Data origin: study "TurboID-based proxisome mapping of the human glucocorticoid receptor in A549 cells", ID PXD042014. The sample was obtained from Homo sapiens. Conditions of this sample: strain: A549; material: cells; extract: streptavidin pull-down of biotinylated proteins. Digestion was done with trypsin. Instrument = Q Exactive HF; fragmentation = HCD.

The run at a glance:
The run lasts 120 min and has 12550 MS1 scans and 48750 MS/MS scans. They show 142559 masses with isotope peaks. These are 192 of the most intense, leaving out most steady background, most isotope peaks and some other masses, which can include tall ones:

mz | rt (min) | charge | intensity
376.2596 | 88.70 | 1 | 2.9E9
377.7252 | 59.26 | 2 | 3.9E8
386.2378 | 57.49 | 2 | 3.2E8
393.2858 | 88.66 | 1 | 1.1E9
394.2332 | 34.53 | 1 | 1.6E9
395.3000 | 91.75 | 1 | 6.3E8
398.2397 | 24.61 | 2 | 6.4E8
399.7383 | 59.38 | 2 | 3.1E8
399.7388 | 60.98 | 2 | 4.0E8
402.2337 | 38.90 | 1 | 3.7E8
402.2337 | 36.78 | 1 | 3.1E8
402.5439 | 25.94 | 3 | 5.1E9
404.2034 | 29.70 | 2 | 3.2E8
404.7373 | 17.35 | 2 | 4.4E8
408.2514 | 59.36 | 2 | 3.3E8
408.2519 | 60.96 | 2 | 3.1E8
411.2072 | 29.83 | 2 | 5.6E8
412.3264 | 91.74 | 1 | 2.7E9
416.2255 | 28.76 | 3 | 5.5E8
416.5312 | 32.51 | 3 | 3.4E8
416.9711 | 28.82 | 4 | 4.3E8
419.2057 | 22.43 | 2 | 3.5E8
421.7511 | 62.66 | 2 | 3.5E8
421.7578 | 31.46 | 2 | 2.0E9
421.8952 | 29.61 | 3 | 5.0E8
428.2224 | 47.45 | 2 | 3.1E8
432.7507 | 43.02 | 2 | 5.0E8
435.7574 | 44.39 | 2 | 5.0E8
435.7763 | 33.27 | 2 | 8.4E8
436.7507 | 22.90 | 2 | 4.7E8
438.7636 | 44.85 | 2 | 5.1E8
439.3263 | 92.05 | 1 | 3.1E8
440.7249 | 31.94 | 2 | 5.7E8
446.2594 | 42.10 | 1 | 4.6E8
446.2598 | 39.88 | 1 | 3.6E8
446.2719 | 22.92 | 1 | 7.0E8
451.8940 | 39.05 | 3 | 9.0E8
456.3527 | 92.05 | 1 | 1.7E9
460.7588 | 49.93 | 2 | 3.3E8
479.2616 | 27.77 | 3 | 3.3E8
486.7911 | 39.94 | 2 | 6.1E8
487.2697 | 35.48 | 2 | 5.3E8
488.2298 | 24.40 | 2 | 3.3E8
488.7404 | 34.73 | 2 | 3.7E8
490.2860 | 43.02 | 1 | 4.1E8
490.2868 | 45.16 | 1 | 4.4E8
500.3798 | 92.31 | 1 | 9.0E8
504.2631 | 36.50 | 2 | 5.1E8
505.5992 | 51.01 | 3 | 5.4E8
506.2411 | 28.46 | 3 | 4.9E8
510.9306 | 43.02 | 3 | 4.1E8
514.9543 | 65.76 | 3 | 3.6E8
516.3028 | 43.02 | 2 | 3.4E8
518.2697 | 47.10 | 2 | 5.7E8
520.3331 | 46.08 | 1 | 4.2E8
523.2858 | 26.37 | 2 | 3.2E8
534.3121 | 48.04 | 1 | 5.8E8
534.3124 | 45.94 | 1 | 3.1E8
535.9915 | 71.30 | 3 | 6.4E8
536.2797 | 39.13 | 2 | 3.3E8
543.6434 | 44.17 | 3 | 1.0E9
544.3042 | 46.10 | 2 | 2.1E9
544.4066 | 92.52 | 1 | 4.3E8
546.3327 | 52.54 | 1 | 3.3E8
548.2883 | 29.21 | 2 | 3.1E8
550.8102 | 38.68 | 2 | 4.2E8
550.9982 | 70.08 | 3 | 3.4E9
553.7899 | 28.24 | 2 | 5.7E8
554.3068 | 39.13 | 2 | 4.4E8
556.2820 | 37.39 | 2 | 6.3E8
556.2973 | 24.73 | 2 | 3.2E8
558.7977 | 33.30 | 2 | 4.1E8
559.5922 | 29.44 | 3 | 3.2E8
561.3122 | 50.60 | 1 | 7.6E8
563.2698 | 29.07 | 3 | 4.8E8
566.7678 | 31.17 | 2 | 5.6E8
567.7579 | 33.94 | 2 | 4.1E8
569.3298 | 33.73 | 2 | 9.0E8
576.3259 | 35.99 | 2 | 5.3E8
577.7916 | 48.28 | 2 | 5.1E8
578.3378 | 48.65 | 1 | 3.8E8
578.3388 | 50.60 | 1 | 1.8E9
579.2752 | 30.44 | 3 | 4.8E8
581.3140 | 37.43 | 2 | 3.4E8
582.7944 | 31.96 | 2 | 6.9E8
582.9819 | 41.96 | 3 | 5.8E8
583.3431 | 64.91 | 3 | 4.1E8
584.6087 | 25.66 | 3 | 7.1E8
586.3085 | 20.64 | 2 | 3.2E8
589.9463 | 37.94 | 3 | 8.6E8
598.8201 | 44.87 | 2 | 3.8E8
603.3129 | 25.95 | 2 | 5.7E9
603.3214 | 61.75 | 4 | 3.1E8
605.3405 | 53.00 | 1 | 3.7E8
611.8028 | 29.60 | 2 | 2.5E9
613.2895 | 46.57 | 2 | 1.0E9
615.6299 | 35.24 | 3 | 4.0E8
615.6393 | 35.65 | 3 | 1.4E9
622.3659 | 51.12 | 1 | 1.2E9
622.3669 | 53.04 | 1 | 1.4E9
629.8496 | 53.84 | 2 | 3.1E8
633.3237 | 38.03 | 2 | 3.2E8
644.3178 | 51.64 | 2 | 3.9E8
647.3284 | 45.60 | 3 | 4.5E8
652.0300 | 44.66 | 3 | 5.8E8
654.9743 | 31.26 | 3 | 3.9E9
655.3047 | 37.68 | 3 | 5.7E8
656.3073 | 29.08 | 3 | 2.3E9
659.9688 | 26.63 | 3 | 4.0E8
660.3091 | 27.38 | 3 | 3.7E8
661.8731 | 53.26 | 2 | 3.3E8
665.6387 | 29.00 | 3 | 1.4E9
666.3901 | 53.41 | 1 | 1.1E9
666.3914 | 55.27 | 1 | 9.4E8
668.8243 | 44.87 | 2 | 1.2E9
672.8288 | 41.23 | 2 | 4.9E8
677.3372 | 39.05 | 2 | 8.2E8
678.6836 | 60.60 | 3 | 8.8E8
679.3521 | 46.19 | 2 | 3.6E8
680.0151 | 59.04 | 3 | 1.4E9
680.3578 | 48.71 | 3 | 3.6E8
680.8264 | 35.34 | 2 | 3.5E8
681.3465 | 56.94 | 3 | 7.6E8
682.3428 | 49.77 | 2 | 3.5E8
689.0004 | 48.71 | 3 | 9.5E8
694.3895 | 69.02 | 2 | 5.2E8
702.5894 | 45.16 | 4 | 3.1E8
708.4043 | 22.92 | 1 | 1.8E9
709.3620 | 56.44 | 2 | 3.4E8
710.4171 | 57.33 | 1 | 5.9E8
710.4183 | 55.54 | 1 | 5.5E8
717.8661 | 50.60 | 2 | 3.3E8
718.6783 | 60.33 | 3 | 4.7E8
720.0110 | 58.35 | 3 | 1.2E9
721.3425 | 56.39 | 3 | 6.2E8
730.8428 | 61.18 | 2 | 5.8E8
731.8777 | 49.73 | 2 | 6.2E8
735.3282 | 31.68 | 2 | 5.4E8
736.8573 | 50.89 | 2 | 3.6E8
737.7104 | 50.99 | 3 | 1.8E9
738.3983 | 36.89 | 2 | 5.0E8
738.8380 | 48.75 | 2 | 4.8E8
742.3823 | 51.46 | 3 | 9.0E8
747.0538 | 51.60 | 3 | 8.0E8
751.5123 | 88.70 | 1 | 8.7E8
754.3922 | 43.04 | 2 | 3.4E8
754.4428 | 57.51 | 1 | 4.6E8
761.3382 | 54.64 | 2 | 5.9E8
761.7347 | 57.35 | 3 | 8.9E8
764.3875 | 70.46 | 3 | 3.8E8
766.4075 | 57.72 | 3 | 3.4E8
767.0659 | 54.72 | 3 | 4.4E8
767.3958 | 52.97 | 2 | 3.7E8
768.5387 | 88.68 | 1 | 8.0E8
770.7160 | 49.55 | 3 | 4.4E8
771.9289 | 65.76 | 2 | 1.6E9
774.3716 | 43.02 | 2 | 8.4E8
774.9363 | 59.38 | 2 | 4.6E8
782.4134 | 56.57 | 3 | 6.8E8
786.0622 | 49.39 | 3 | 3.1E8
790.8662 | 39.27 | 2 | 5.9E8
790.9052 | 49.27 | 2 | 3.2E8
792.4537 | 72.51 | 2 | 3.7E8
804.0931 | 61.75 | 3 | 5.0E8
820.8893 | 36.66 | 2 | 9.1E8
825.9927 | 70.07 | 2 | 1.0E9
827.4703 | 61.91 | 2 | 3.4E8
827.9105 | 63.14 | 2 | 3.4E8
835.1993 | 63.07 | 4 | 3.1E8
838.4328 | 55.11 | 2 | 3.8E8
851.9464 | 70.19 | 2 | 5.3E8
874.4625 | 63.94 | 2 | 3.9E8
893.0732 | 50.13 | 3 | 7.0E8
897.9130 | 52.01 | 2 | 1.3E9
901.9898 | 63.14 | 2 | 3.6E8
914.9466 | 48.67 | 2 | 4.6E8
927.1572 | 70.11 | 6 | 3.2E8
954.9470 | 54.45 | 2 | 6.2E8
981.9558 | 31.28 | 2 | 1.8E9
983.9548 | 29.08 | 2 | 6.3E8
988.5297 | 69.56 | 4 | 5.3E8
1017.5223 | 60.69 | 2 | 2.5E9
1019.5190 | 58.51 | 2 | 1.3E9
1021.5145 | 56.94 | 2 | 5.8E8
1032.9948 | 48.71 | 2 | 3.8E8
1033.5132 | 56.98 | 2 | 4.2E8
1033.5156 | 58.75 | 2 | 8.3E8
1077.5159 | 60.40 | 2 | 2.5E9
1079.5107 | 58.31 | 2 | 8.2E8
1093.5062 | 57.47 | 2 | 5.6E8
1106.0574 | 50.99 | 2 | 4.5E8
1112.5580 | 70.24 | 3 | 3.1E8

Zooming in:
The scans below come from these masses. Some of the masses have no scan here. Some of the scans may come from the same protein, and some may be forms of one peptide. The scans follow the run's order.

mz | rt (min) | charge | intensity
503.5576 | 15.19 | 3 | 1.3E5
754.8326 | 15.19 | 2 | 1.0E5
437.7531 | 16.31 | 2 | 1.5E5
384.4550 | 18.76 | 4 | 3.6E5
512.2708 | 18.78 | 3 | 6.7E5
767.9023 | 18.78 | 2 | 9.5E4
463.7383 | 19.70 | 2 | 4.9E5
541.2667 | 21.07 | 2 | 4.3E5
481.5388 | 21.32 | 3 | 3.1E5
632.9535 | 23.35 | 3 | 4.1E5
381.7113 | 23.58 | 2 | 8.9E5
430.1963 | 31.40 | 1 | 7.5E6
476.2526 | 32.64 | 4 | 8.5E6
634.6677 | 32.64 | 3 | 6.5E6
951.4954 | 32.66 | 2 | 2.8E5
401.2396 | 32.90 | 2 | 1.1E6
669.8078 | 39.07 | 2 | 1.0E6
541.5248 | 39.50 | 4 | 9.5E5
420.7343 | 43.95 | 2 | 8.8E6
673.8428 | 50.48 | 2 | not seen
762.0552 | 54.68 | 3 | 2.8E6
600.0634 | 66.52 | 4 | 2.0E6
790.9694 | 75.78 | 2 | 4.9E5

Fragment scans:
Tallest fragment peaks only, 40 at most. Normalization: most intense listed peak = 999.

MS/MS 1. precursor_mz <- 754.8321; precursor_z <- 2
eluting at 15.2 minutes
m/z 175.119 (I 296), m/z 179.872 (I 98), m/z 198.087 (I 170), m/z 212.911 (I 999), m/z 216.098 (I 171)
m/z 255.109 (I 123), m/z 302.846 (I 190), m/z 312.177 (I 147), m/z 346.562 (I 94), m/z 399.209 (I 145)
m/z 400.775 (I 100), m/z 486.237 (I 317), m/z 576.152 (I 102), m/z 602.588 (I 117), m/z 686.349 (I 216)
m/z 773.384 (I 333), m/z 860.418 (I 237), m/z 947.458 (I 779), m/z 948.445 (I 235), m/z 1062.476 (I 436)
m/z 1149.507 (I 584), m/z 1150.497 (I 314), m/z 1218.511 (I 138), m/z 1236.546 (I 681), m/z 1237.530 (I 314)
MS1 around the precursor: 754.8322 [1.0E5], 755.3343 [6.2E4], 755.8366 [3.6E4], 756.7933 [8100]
Peak assignments:
y1 +R 175.119
y2 +H 312.177
y3 +S 399.209
y4 +S 486.237
y6 +SL 686.349
y7 +S 773.384
y8 +S 860.418
y9 +S 947.458
y10 +D 1062.476
y11 +S 1149.507
y12 +S 1236.546
y12-H2O 1218.511
b3-H2O 255.109
internal SQ-H2O 198.087
internal SQ 216.098
First choice: GSQSSDSSSSLSSHR, almost certain, 99%
From: Nuclear receptor corepressor 1 (NCOR1, O75376)

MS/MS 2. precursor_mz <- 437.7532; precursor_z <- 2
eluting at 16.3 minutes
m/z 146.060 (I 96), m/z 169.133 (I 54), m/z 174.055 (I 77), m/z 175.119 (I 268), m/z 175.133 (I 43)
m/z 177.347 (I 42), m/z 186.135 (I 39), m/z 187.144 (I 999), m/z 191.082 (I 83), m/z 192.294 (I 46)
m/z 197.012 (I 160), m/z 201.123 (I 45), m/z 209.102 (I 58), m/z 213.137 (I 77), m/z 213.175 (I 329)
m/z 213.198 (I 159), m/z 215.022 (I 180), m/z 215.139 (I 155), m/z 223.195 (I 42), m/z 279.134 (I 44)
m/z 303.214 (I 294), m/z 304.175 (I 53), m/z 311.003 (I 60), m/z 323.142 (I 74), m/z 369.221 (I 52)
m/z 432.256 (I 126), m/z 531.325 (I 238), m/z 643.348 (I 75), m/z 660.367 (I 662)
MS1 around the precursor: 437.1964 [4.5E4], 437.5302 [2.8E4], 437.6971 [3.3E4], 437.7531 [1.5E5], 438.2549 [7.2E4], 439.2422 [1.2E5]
Peak assignments:
y1 +R 175.119
y2 +K 303.214
y3 +E 432.256
y4 +V 531.325
y5 +E 660.367
b2 +TL 215.139
a2 187.144
First choice: TLEVEKR, almost certain, 98%
From: Nuclear receptor corepressor 1 (NCOR1, O75376)

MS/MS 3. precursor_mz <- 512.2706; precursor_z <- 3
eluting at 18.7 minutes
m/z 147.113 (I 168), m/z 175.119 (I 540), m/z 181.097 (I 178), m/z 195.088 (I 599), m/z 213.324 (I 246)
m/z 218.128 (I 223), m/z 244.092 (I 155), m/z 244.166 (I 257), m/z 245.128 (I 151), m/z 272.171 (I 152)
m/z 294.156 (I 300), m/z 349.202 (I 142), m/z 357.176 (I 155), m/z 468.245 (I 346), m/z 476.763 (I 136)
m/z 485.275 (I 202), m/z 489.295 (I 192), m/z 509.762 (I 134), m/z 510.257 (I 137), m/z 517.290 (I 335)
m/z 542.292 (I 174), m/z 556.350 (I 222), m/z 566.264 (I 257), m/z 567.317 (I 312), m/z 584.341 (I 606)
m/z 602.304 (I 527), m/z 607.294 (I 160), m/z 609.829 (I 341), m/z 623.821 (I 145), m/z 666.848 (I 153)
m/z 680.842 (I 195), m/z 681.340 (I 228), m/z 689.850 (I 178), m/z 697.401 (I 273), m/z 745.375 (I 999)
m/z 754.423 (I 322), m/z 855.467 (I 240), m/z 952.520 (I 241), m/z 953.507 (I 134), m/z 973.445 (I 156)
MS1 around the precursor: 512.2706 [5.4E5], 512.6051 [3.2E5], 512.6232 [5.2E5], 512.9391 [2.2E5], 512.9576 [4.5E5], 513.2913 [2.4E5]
Peak assignments:
y1 +R 175.119
b2 +EN 244.092
b3 +I 357.176
b4 +K 485.275
b5 +G 542.292
b12++ 680.842
b4-NH3 468.245
b12++ M+1 681.340
First choice: ENIKGFSDAEIRR, highly likely, 90%
From: Chromodomain-helicase-DNA-binding protein 1 (CHD1, O14646)
Probable second peptide in the scan: KIENVPTGPNNKPK/3 at m/z 512.62, with y1 147.113, y2 244.166, b5 584.341, y6 697.401, y7 754.423, y8 855.467, y9 952.520

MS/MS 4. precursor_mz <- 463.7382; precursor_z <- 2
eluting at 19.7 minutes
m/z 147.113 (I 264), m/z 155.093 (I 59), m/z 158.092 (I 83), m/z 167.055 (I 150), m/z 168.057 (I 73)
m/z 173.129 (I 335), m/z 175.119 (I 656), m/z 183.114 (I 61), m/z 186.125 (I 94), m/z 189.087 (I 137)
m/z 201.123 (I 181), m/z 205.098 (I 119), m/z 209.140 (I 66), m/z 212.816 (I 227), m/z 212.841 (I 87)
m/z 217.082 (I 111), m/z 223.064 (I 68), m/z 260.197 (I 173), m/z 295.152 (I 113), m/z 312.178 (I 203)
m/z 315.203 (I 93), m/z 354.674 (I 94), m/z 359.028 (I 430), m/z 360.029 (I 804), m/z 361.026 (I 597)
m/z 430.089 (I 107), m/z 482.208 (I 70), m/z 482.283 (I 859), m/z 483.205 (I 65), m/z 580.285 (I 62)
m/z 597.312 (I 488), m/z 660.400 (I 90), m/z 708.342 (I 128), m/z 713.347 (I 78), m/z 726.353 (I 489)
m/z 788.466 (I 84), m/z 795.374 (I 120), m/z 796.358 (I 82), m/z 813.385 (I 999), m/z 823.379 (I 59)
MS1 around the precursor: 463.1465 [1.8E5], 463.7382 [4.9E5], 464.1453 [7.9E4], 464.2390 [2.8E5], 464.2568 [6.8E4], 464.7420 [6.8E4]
Peak assignments:
y1 +R 175.119
y2 +H 312.178
y4 +GL 482.283
y5 +D 597.312
y6 +E 726.353
y7 +S 813.385
b2 +LS 201.123
y1-NH3 158.092
y2-NH3 295.152
y5-NH3 580.285
y6-H2O 708.342
y6-H2O++ 354.674
y7-H2O 795.374
y7-NH3 796.358
b2-H2O 183.114
a2 173.129
internal SE-CO 189.087
internal SE 217.082
First choice: LSEDGLHR, almost certain, 99%
From: Transcription factor ETV6 (ETV6, P41212)

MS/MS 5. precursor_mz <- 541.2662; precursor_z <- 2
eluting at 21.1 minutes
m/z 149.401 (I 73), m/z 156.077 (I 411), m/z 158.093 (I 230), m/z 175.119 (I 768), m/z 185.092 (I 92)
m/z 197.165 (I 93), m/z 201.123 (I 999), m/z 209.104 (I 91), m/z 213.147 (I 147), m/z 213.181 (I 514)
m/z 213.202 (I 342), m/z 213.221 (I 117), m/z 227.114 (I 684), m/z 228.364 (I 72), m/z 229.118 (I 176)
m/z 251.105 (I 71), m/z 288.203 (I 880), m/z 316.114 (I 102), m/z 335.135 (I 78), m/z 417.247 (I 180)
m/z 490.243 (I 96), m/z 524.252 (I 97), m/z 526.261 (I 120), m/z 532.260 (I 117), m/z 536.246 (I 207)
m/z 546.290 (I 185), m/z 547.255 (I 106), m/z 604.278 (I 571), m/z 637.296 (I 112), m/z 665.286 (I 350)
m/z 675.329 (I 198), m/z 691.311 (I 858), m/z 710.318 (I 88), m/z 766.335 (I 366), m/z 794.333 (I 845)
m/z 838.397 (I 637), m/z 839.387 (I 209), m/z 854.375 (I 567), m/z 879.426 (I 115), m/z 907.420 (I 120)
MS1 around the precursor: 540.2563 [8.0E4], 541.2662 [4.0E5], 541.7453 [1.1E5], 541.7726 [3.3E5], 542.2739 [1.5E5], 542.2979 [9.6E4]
Peak assignments:
y1 +R 175.119
y2 +L 288.203
y3 +E 417.247
y4 +E 546.290
y5 +E 675.329
y6 +Y 838.397
b4 536.246
b5 +E 665.286
b6 +E 794.333
b7 +L 907.420
y1-NH3 158.093
b2-NH3 227.114
a5 637.296
a6 766.335
a7 879.426
p-H2O++ 532.260
First choice: SRYEEELR, almost certain, 99%
From: Nuclear receptor corepressor 1 (NCOR1, O75376)

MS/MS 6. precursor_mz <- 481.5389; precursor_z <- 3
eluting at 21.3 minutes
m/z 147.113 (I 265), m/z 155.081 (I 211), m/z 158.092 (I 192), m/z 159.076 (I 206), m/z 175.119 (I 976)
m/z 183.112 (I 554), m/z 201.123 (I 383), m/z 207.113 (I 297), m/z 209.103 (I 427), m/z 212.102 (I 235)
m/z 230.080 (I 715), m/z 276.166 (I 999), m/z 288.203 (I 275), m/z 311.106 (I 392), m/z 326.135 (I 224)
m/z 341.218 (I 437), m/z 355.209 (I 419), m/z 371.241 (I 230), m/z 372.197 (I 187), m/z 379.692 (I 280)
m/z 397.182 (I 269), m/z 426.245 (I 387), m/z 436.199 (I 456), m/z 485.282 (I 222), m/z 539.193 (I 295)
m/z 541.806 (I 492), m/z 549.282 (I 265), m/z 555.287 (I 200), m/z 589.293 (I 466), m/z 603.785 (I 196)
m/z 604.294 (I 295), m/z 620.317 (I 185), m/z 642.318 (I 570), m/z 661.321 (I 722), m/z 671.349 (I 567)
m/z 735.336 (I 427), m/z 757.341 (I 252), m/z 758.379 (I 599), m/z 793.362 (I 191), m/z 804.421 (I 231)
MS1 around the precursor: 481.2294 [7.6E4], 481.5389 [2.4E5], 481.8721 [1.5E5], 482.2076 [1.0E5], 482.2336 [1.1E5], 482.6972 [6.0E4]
Peak assignments:
y1 +K 147.113
y3 +HA 355.209
y4 +A 426.245
y5 +E 555.287
y6 +S 642.318
y7 +D 757.341
b2 +YM(+15.99) 311.106
b4 +NN 539.193
y2-NH3 201.123
First choice: YM(+15.99)NNFDSEAHAK, almost certain, 99%
From: Integrator complex subunit 10 (INTS10, Q9NVR2)

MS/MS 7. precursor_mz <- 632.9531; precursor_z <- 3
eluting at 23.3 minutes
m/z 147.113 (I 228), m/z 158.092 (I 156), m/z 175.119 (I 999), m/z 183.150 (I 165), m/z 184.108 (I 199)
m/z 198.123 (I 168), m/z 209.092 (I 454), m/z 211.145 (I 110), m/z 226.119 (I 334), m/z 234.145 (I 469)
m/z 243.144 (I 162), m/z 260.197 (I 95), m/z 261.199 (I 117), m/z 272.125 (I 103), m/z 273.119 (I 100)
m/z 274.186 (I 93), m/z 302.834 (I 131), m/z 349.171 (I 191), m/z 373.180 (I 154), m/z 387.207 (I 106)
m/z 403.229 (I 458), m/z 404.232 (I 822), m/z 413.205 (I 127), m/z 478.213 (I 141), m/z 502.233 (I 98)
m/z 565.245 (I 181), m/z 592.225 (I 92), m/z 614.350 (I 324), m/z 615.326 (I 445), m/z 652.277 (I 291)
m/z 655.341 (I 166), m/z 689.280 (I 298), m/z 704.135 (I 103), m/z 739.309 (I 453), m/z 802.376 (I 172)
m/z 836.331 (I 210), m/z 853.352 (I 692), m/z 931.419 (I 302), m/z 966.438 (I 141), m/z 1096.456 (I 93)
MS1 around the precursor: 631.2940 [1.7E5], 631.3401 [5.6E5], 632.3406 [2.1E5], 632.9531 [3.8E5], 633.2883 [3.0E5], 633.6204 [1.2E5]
Peak assignments:
y1 +K 147.113
y2 +S 234.145
y3 +D 349.171
y4 +E 478.213
y5 +S 565.245
y6 +S 652.277
y7 +S 739.309
y8 +N 853.352
y9 +L 966.438
b2 +NK 243.144
b6 655.341
b7 +M(+15.99) 802.376
b8 +E 931.419
y8-NH3 836.331
b2-NH3 226.119
internal PL-CO 183.150
internal PL 211.145
internal PLSD 413.205
internal PLSDM(+15.99)E 689.280
First choice: NKPLSDM(+15.99)ELNSSSEDSK, almost certain, 99%
From: Zinc finger protein 609 (ZNF609, O15014)

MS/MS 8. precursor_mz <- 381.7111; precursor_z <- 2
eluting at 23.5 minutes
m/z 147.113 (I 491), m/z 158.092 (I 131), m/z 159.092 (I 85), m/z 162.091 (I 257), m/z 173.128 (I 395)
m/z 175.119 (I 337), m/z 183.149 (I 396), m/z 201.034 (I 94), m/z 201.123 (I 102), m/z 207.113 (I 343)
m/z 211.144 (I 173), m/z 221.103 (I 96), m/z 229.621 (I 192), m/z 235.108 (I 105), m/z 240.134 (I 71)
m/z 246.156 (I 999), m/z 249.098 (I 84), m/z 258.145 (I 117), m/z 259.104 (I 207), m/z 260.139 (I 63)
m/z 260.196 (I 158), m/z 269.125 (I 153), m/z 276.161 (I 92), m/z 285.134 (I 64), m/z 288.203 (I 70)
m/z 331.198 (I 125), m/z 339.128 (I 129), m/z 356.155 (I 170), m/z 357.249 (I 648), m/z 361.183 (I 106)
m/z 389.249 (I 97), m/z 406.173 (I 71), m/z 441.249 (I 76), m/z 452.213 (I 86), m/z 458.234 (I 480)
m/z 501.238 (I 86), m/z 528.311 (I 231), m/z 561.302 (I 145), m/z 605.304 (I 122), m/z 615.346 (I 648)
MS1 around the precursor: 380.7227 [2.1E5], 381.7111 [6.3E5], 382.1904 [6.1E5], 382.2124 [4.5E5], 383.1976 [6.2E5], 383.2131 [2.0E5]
Peak assignments:
y1 +K 147.113
y2 +I 260.196
y3 +P 357.249
y5 +GN 528.311
y6 +S 615.346
b2 +FS 235.108
b4 +GN 406.173
a2 207.113
internal SGN 259.104
internal GNP 269.125
internal SGNP 356.155
First choice: FSGNPIK, highly likely, 95%
From: RNA-binding protein FUS (FUS, P35637)

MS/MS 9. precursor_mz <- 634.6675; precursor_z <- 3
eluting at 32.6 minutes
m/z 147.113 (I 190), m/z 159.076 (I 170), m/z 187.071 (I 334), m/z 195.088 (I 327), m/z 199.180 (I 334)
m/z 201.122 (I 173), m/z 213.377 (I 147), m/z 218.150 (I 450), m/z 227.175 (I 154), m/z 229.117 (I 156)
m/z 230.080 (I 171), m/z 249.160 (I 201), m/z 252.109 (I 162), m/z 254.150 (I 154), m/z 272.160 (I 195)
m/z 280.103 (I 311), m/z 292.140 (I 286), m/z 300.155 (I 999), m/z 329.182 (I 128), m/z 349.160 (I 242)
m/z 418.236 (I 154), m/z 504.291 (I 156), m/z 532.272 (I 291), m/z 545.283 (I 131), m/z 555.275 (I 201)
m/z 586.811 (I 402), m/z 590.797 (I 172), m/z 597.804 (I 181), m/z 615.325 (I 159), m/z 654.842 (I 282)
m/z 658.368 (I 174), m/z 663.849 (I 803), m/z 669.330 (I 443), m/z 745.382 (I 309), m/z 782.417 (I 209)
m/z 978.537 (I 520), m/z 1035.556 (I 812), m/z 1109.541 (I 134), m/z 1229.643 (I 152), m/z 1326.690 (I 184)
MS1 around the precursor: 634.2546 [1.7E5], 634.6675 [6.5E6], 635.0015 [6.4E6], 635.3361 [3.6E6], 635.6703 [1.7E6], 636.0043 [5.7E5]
Peak assignments:
y1 +K 147.113
y2 +A 218.150
y5 +NAE 532.272
y6 +H 669.330
y7 +I 782.417
y9 +PV 978.537
y10 +G 1035.556
y11++ +H 586.811
y12 +G 1229.643
y12++ 615.325
y13 +P 1326.690
y13++ 663.849
y14++ +Y 745.382
b2 +AD 187.071
b3 +I 300.155
y2-NH3 201.122
y3-H2O 329.182
y13-H2O++ 654.842
a2 159.076
a3 272.160
internal GH 195.088
internal II-CO 199.180
internal II 227.175
internal DI 229.117
internal HN 252.109
internal GPV 254.150
internal PGH 292.140
internal PGHG 349.160
internal PGHGPV 545.283
First choice: ADIIYPGHGPVIHNAEAK, almost certain, 99%
From: Endoribonuclease LACTB2 (LACTB2, Q53H82)

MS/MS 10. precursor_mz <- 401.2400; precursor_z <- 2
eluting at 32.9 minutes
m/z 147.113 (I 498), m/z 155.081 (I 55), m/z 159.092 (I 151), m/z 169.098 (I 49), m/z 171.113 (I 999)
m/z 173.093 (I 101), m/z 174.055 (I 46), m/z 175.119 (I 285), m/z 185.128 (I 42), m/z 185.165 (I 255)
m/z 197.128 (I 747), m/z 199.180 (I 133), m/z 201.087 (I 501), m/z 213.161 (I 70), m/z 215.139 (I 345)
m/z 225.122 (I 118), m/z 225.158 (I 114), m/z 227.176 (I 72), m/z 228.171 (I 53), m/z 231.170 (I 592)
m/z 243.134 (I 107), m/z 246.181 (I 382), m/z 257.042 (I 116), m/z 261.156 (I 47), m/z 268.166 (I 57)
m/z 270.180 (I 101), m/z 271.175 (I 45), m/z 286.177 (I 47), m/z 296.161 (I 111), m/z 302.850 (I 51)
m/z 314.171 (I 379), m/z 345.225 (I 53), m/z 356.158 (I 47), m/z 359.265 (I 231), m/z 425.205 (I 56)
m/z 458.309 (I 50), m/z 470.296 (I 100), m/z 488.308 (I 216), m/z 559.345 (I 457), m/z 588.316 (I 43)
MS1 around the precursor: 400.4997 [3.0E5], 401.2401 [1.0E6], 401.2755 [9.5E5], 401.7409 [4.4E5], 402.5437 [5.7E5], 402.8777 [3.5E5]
Peak assignments:
y1 +K 147.113
y2 +V 246.181
y3 +L 359.265
y4 +E 488.308
y5 +A 559.345
b2 +EL 243.134
b3 +A 314.171
y2-H2O 228.171
y4-H2O 470.296
b2-H2O 225.122
b3-H2O 296.161
b4-H2O 425.205
a2 215.139
a3 286.177
First choice: ELAELVK, almost certain, 99%
From: Potassium channel subfamily T member 2 (KCNT2, Q6UVM3) (or a close relative)

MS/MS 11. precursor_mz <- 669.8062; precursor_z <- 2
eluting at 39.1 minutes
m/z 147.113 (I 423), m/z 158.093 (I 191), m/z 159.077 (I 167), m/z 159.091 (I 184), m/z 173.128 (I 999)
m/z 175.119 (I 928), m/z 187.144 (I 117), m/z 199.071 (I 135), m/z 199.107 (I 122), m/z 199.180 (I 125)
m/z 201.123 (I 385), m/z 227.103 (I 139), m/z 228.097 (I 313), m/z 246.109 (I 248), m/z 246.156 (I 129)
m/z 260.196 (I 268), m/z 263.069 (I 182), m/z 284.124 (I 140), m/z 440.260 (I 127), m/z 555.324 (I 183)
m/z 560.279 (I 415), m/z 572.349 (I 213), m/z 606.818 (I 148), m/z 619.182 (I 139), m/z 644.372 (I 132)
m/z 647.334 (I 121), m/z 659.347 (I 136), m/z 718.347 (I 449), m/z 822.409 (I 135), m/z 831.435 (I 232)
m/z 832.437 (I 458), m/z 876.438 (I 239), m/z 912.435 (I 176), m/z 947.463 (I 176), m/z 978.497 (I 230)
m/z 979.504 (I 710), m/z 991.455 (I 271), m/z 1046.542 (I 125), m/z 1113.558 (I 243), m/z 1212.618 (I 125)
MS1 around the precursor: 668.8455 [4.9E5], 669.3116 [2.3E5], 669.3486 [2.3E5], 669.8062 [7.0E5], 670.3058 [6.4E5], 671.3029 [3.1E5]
Peak assignments:
y1 +K 147.113
y2 +L 260.196
y9 991.455
b2 +SL 201.123
a2 173.128
First choice: SLM(+15.99)DSDDDALLK, highly likely, 90%
From: Short-chain dehydrogenase/reductase 3 (DHRS3, O75911)

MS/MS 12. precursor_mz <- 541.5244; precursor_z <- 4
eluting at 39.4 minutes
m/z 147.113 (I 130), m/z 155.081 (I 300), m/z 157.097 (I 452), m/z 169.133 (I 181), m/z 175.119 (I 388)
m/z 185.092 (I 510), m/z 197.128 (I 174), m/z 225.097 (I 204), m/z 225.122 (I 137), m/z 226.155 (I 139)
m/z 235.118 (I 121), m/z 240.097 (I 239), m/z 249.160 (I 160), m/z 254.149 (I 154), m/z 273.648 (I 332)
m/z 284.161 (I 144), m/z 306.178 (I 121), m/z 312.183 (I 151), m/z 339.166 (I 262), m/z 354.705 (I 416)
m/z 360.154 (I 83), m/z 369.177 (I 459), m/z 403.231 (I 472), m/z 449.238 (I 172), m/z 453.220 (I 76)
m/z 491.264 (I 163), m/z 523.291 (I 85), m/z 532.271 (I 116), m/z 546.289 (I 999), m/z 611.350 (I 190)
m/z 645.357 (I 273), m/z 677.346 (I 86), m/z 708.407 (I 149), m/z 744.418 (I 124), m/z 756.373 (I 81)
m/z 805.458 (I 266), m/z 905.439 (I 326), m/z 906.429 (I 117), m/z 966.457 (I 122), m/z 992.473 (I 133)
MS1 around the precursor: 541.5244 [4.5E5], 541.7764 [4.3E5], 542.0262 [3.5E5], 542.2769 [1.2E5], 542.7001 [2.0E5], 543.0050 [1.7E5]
Peak assignments:
y1 +R 175.119
y2 +H 312.183
y3 +H 449.238
y3++ 225.122
y4 +P 546.289
y4++ 273.648
y7 +PFD 905.439
y7++ 453.220
y8 +S 992.473
y13++ 756.373
b2 +SP 185.092
b3 +V 284.161
a2 157.097
internal PG 155.081
internal PV-CO 169.133
internal PV 197.128
internal SH 225.097
internal PH 235.118
internal VPG 254.149
internal PFD 360.154
internal PGVD 369.177
First choice: SPVPGVDPVVSHSPFDPHHR, highly likely, 90%
From: Nuclear receptor corepressor 1 (NCOR1, O75376)

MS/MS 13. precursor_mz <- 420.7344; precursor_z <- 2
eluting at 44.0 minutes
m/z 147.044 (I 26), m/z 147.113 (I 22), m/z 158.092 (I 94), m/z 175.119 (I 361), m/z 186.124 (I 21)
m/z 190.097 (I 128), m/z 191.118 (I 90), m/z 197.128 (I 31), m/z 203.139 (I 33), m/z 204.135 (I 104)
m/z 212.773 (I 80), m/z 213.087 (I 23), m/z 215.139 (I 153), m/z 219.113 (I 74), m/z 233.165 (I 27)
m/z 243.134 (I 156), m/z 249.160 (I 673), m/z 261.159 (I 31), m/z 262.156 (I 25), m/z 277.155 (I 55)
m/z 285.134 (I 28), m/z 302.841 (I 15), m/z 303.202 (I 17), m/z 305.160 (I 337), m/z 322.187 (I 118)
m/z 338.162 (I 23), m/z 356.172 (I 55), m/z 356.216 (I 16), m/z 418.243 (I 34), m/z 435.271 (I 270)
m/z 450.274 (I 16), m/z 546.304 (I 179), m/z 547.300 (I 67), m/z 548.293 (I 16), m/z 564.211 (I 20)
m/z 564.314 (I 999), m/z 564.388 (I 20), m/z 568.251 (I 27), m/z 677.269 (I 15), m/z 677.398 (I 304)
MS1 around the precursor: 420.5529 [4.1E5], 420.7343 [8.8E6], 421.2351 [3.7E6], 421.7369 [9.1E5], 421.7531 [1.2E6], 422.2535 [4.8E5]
Peak assignments:
y2 +KG 204.135
y3 +V 303.202
y4 +F 450.274
y5 +N 564.314
y6 +L 677.398
b2 +YL 277.155
y2-H2O 186.124
a2 249.160
First choice: YLNFVKG, almost certain, 99%
From: Endoplasmin (HSP90B1, P14625)

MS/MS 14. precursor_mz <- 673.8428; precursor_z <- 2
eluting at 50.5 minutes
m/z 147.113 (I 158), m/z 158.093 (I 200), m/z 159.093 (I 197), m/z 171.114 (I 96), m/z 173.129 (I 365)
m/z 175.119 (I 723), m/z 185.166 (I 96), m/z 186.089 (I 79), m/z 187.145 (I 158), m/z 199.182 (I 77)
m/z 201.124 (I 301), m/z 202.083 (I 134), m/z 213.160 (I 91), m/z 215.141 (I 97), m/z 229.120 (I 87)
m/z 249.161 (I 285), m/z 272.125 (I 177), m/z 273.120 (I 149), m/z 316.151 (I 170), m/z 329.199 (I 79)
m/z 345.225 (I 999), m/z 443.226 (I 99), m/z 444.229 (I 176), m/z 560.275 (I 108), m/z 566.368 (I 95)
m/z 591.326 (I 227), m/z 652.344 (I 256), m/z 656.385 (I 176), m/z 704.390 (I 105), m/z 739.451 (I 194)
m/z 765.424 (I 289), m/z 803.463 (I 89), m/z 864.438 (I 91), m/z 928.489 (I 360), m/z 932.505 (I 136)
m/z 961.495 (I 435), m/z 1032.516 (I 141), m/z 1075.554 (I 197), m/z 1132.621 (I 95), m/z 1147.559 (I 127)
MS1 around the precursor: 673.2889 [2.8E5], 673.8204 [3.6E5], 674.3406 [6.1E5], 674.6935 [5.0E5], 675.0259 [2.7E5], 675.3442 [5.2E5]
Peak assignments:
y1 +R 175.119
y5 652.344
y6 +I 765.424
y7 +Y 928.489
y8 +F 1075.554
b3 +AAE 272.125
y1-NH3 158.093
First choice: AAEFYINYVTR, almost certain, 99%
From: Integrator complex subunit 10 (INTS10, Q9NVR2)

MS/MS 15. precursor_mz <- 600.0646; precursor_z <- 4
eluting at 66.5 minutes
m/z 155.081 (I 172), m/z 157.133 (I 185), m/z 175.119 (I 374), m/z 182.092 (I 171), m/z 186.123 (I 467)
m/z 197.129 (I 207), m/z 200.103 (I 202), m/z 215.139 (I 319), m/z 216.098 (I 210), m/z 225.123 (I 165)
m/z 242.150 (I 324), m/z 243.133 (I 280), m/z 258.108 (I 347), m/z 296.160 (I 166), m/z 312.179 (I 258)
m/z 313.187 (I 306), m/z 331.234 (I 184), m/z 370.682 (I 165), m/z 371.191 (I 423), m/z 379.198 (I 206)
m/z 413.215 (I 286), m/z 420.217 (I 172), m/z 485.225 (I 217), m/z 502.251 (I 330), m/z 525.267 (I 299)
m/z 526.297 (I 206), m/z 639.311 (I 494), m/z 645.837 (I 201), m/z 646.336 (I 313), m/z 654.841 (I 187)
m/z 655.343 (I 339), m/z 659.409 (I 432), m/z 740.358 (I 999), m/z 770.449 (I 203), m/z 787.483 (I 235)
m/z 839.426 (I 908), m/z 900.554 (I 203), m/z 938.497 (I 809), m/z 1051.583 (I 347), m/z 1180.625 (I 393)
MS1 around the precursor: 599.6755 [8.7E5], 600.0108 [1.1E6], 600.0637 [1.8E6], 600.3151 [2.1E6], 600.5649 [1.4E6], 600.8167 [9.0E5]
Peak assignments:
y1 +R 175.119
y2 +H 312.179
y3 +W(+3.99) 502.251
y4 +H 639.311
y5 +T 740.358
y5++ 370.682
y6 +V 839.426
y6++ 420.217
y7 +V 938.497
y8 +I 1051.583
y8++ 526.297
y9 +E 1180.625
y10++ +Q 654.841
b2 +QA 200.103
b3 +L 313.187
y3-NH3 485.225
y10-H2O++ 645.837
y10-NH3++ 646.336
b2-H2O 182.092
b3-NH3 296.160
b5-H2O 525.267
internal LT-H2O 197.129
internal LT 215.139
internal NT 216.098
internal EI-H2O 225.123
internal IQ 242.150
internal EI 243.133
internal QE 258.108
internal IQE 371.191
First choice: QALTEFNTAIQEIVVTHW(+3.99)HR, highly likely, 90%
From: Endoribonuclease LACTB2 (LACTB2, Q53H82)

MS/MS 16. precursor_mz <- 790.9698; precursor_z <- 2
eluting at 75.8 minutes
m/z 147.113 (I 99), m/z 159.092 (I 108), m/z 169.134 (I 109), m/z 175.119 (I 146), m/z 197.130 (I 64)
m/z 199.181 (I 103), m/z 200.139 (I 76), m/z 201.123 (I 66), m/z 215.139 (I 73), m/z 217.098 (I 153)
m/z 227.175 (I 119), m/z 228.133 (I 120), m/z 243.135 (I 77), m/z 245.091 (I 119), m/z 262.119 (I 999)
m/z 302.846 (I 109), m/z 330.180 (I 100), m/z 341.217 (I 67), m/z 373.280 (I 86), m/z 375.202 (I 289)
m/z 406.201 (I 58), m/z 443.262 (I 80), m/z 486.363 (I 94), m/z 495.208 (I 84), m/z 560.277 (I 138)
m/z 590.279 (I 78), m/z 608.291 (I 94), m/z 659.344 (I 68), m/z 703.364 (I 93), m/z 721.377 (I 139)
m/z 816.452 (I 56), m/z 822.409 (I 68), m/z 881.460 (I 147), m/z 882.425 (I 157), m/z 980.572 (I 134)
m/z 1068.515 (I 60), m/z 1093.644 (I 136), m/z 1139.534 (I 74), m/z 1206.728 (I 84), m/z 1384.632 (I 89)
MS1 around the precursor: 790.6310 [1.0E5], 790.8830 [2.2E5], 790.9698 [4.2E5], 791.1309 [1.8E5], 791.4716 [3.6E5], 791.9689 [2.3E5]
Peak assignments:
y1 +K 147.113
y3 +LL 373.280
y4 +I 486.363
y8 980.572
y9 +L 1093.644
y10 +L 1206.728
b2 +FN 262.119
b3 +I 375.202
b2-NH3 245.091
internal LT-H2O 197.130
internal IL-CO 199.181
internal NI-CO 200.139
internal LT 215.139
internal IL 227.175
internal NI 228.133
internal EI 243.135
internal NIL 341.217
internal TTYE 495.208
First choice: FNILLTTYEILLK, almost certain, 99%
From: Chromodomain-helicase-DNA-binding protein 1 (CHD1, O14646)

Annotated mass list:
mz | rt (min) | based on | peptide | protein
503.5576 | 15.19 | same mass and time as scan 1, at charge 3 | GSQSSDSSSSLSSHR | NCOR1
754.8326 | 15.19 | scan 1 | GSQSSDSSSSLSSHR | NCOR1
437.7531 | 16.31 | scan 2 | TLEVEKR | NCOR1
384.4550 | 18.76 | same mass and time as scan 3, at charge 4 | ENIKGFSDAEIRR | CHD1
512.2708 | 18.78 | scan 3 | ENIKGFSDAEIRR | CHD1
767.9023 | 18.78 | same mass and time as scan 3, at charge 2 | ENIKGFSDAEIRR | CHD1
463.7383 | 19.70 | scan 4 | LSEDGLHR | ETV6
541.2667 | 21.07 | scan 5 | SRYEEELR | NCOR1
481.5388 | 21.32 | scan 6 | YM(+15.99)NNFDSEAHAK | INTS10
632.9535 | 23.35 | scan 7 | NKPLSDM(+15.99)ELNSSSEDSK | ZNF609
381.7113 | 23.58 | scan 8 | FSGNPIK | FUS
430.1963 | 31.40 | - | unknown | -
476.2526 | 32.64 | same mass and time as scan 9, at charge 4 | ADIIYPGHGPVIHNAEAK | LACTB2
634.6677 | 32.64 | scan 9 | ADIIYPGHGPVIHNAEAK | LACTB2
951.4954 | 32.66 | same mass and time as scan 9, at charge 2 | ADIIYPGHGPVIHNAEAK | LACTB2
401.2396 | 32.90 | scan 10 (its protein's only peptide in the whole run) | ELAELVK | KCNT2 (or a close relative) (rests on one peptide)
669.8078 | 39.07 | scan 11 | SLM(+15.99)DSDDDALLK | DHRS3
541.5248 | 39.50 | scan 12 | SPVPGVDPVVSHSPFDPHHR | NCOR1
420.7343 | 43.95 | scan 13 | YLNFVKG | HSP90B1
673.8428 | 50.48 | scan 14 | AAEFYINYVTR | INTS10
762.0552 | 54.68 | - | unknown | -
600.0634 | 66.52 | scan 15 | QALTEFNTAIQEIVVTHW(+3.99)HR | LACTB2
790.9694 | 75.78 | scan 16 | FNILLTTYEILLK | CHD1

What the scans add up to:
- Scans 1, 2, 5 and 12: 4 peptides of Nuclear receptor corepressor 1 (NCOR1, O75376). These scans cover residues 1533-1552, 1870-1876, 1913-1920 and 1951-1965 of its 2440 residues.
- Scans 3 and 16: 2 peptides of Chromodomain-helicase-DNA-binding protein 1 (CHD1, O14646). These scans cover residues 586-598 and 1121-1133 of its 1710 residues.
- Scans 6 and 14: 2 peptides of Integrator complex subunit 10 (INTS10, Q9NVR2). These scans cover residues 202-212 and 294-305 of its 710 residues.
- Scans 9 and 15: 2 peptides of Endoribonuclease LACTB2 (LACTB2, Q53H82). These scans cover residues 61-80 and 192-209 of its 288 residues.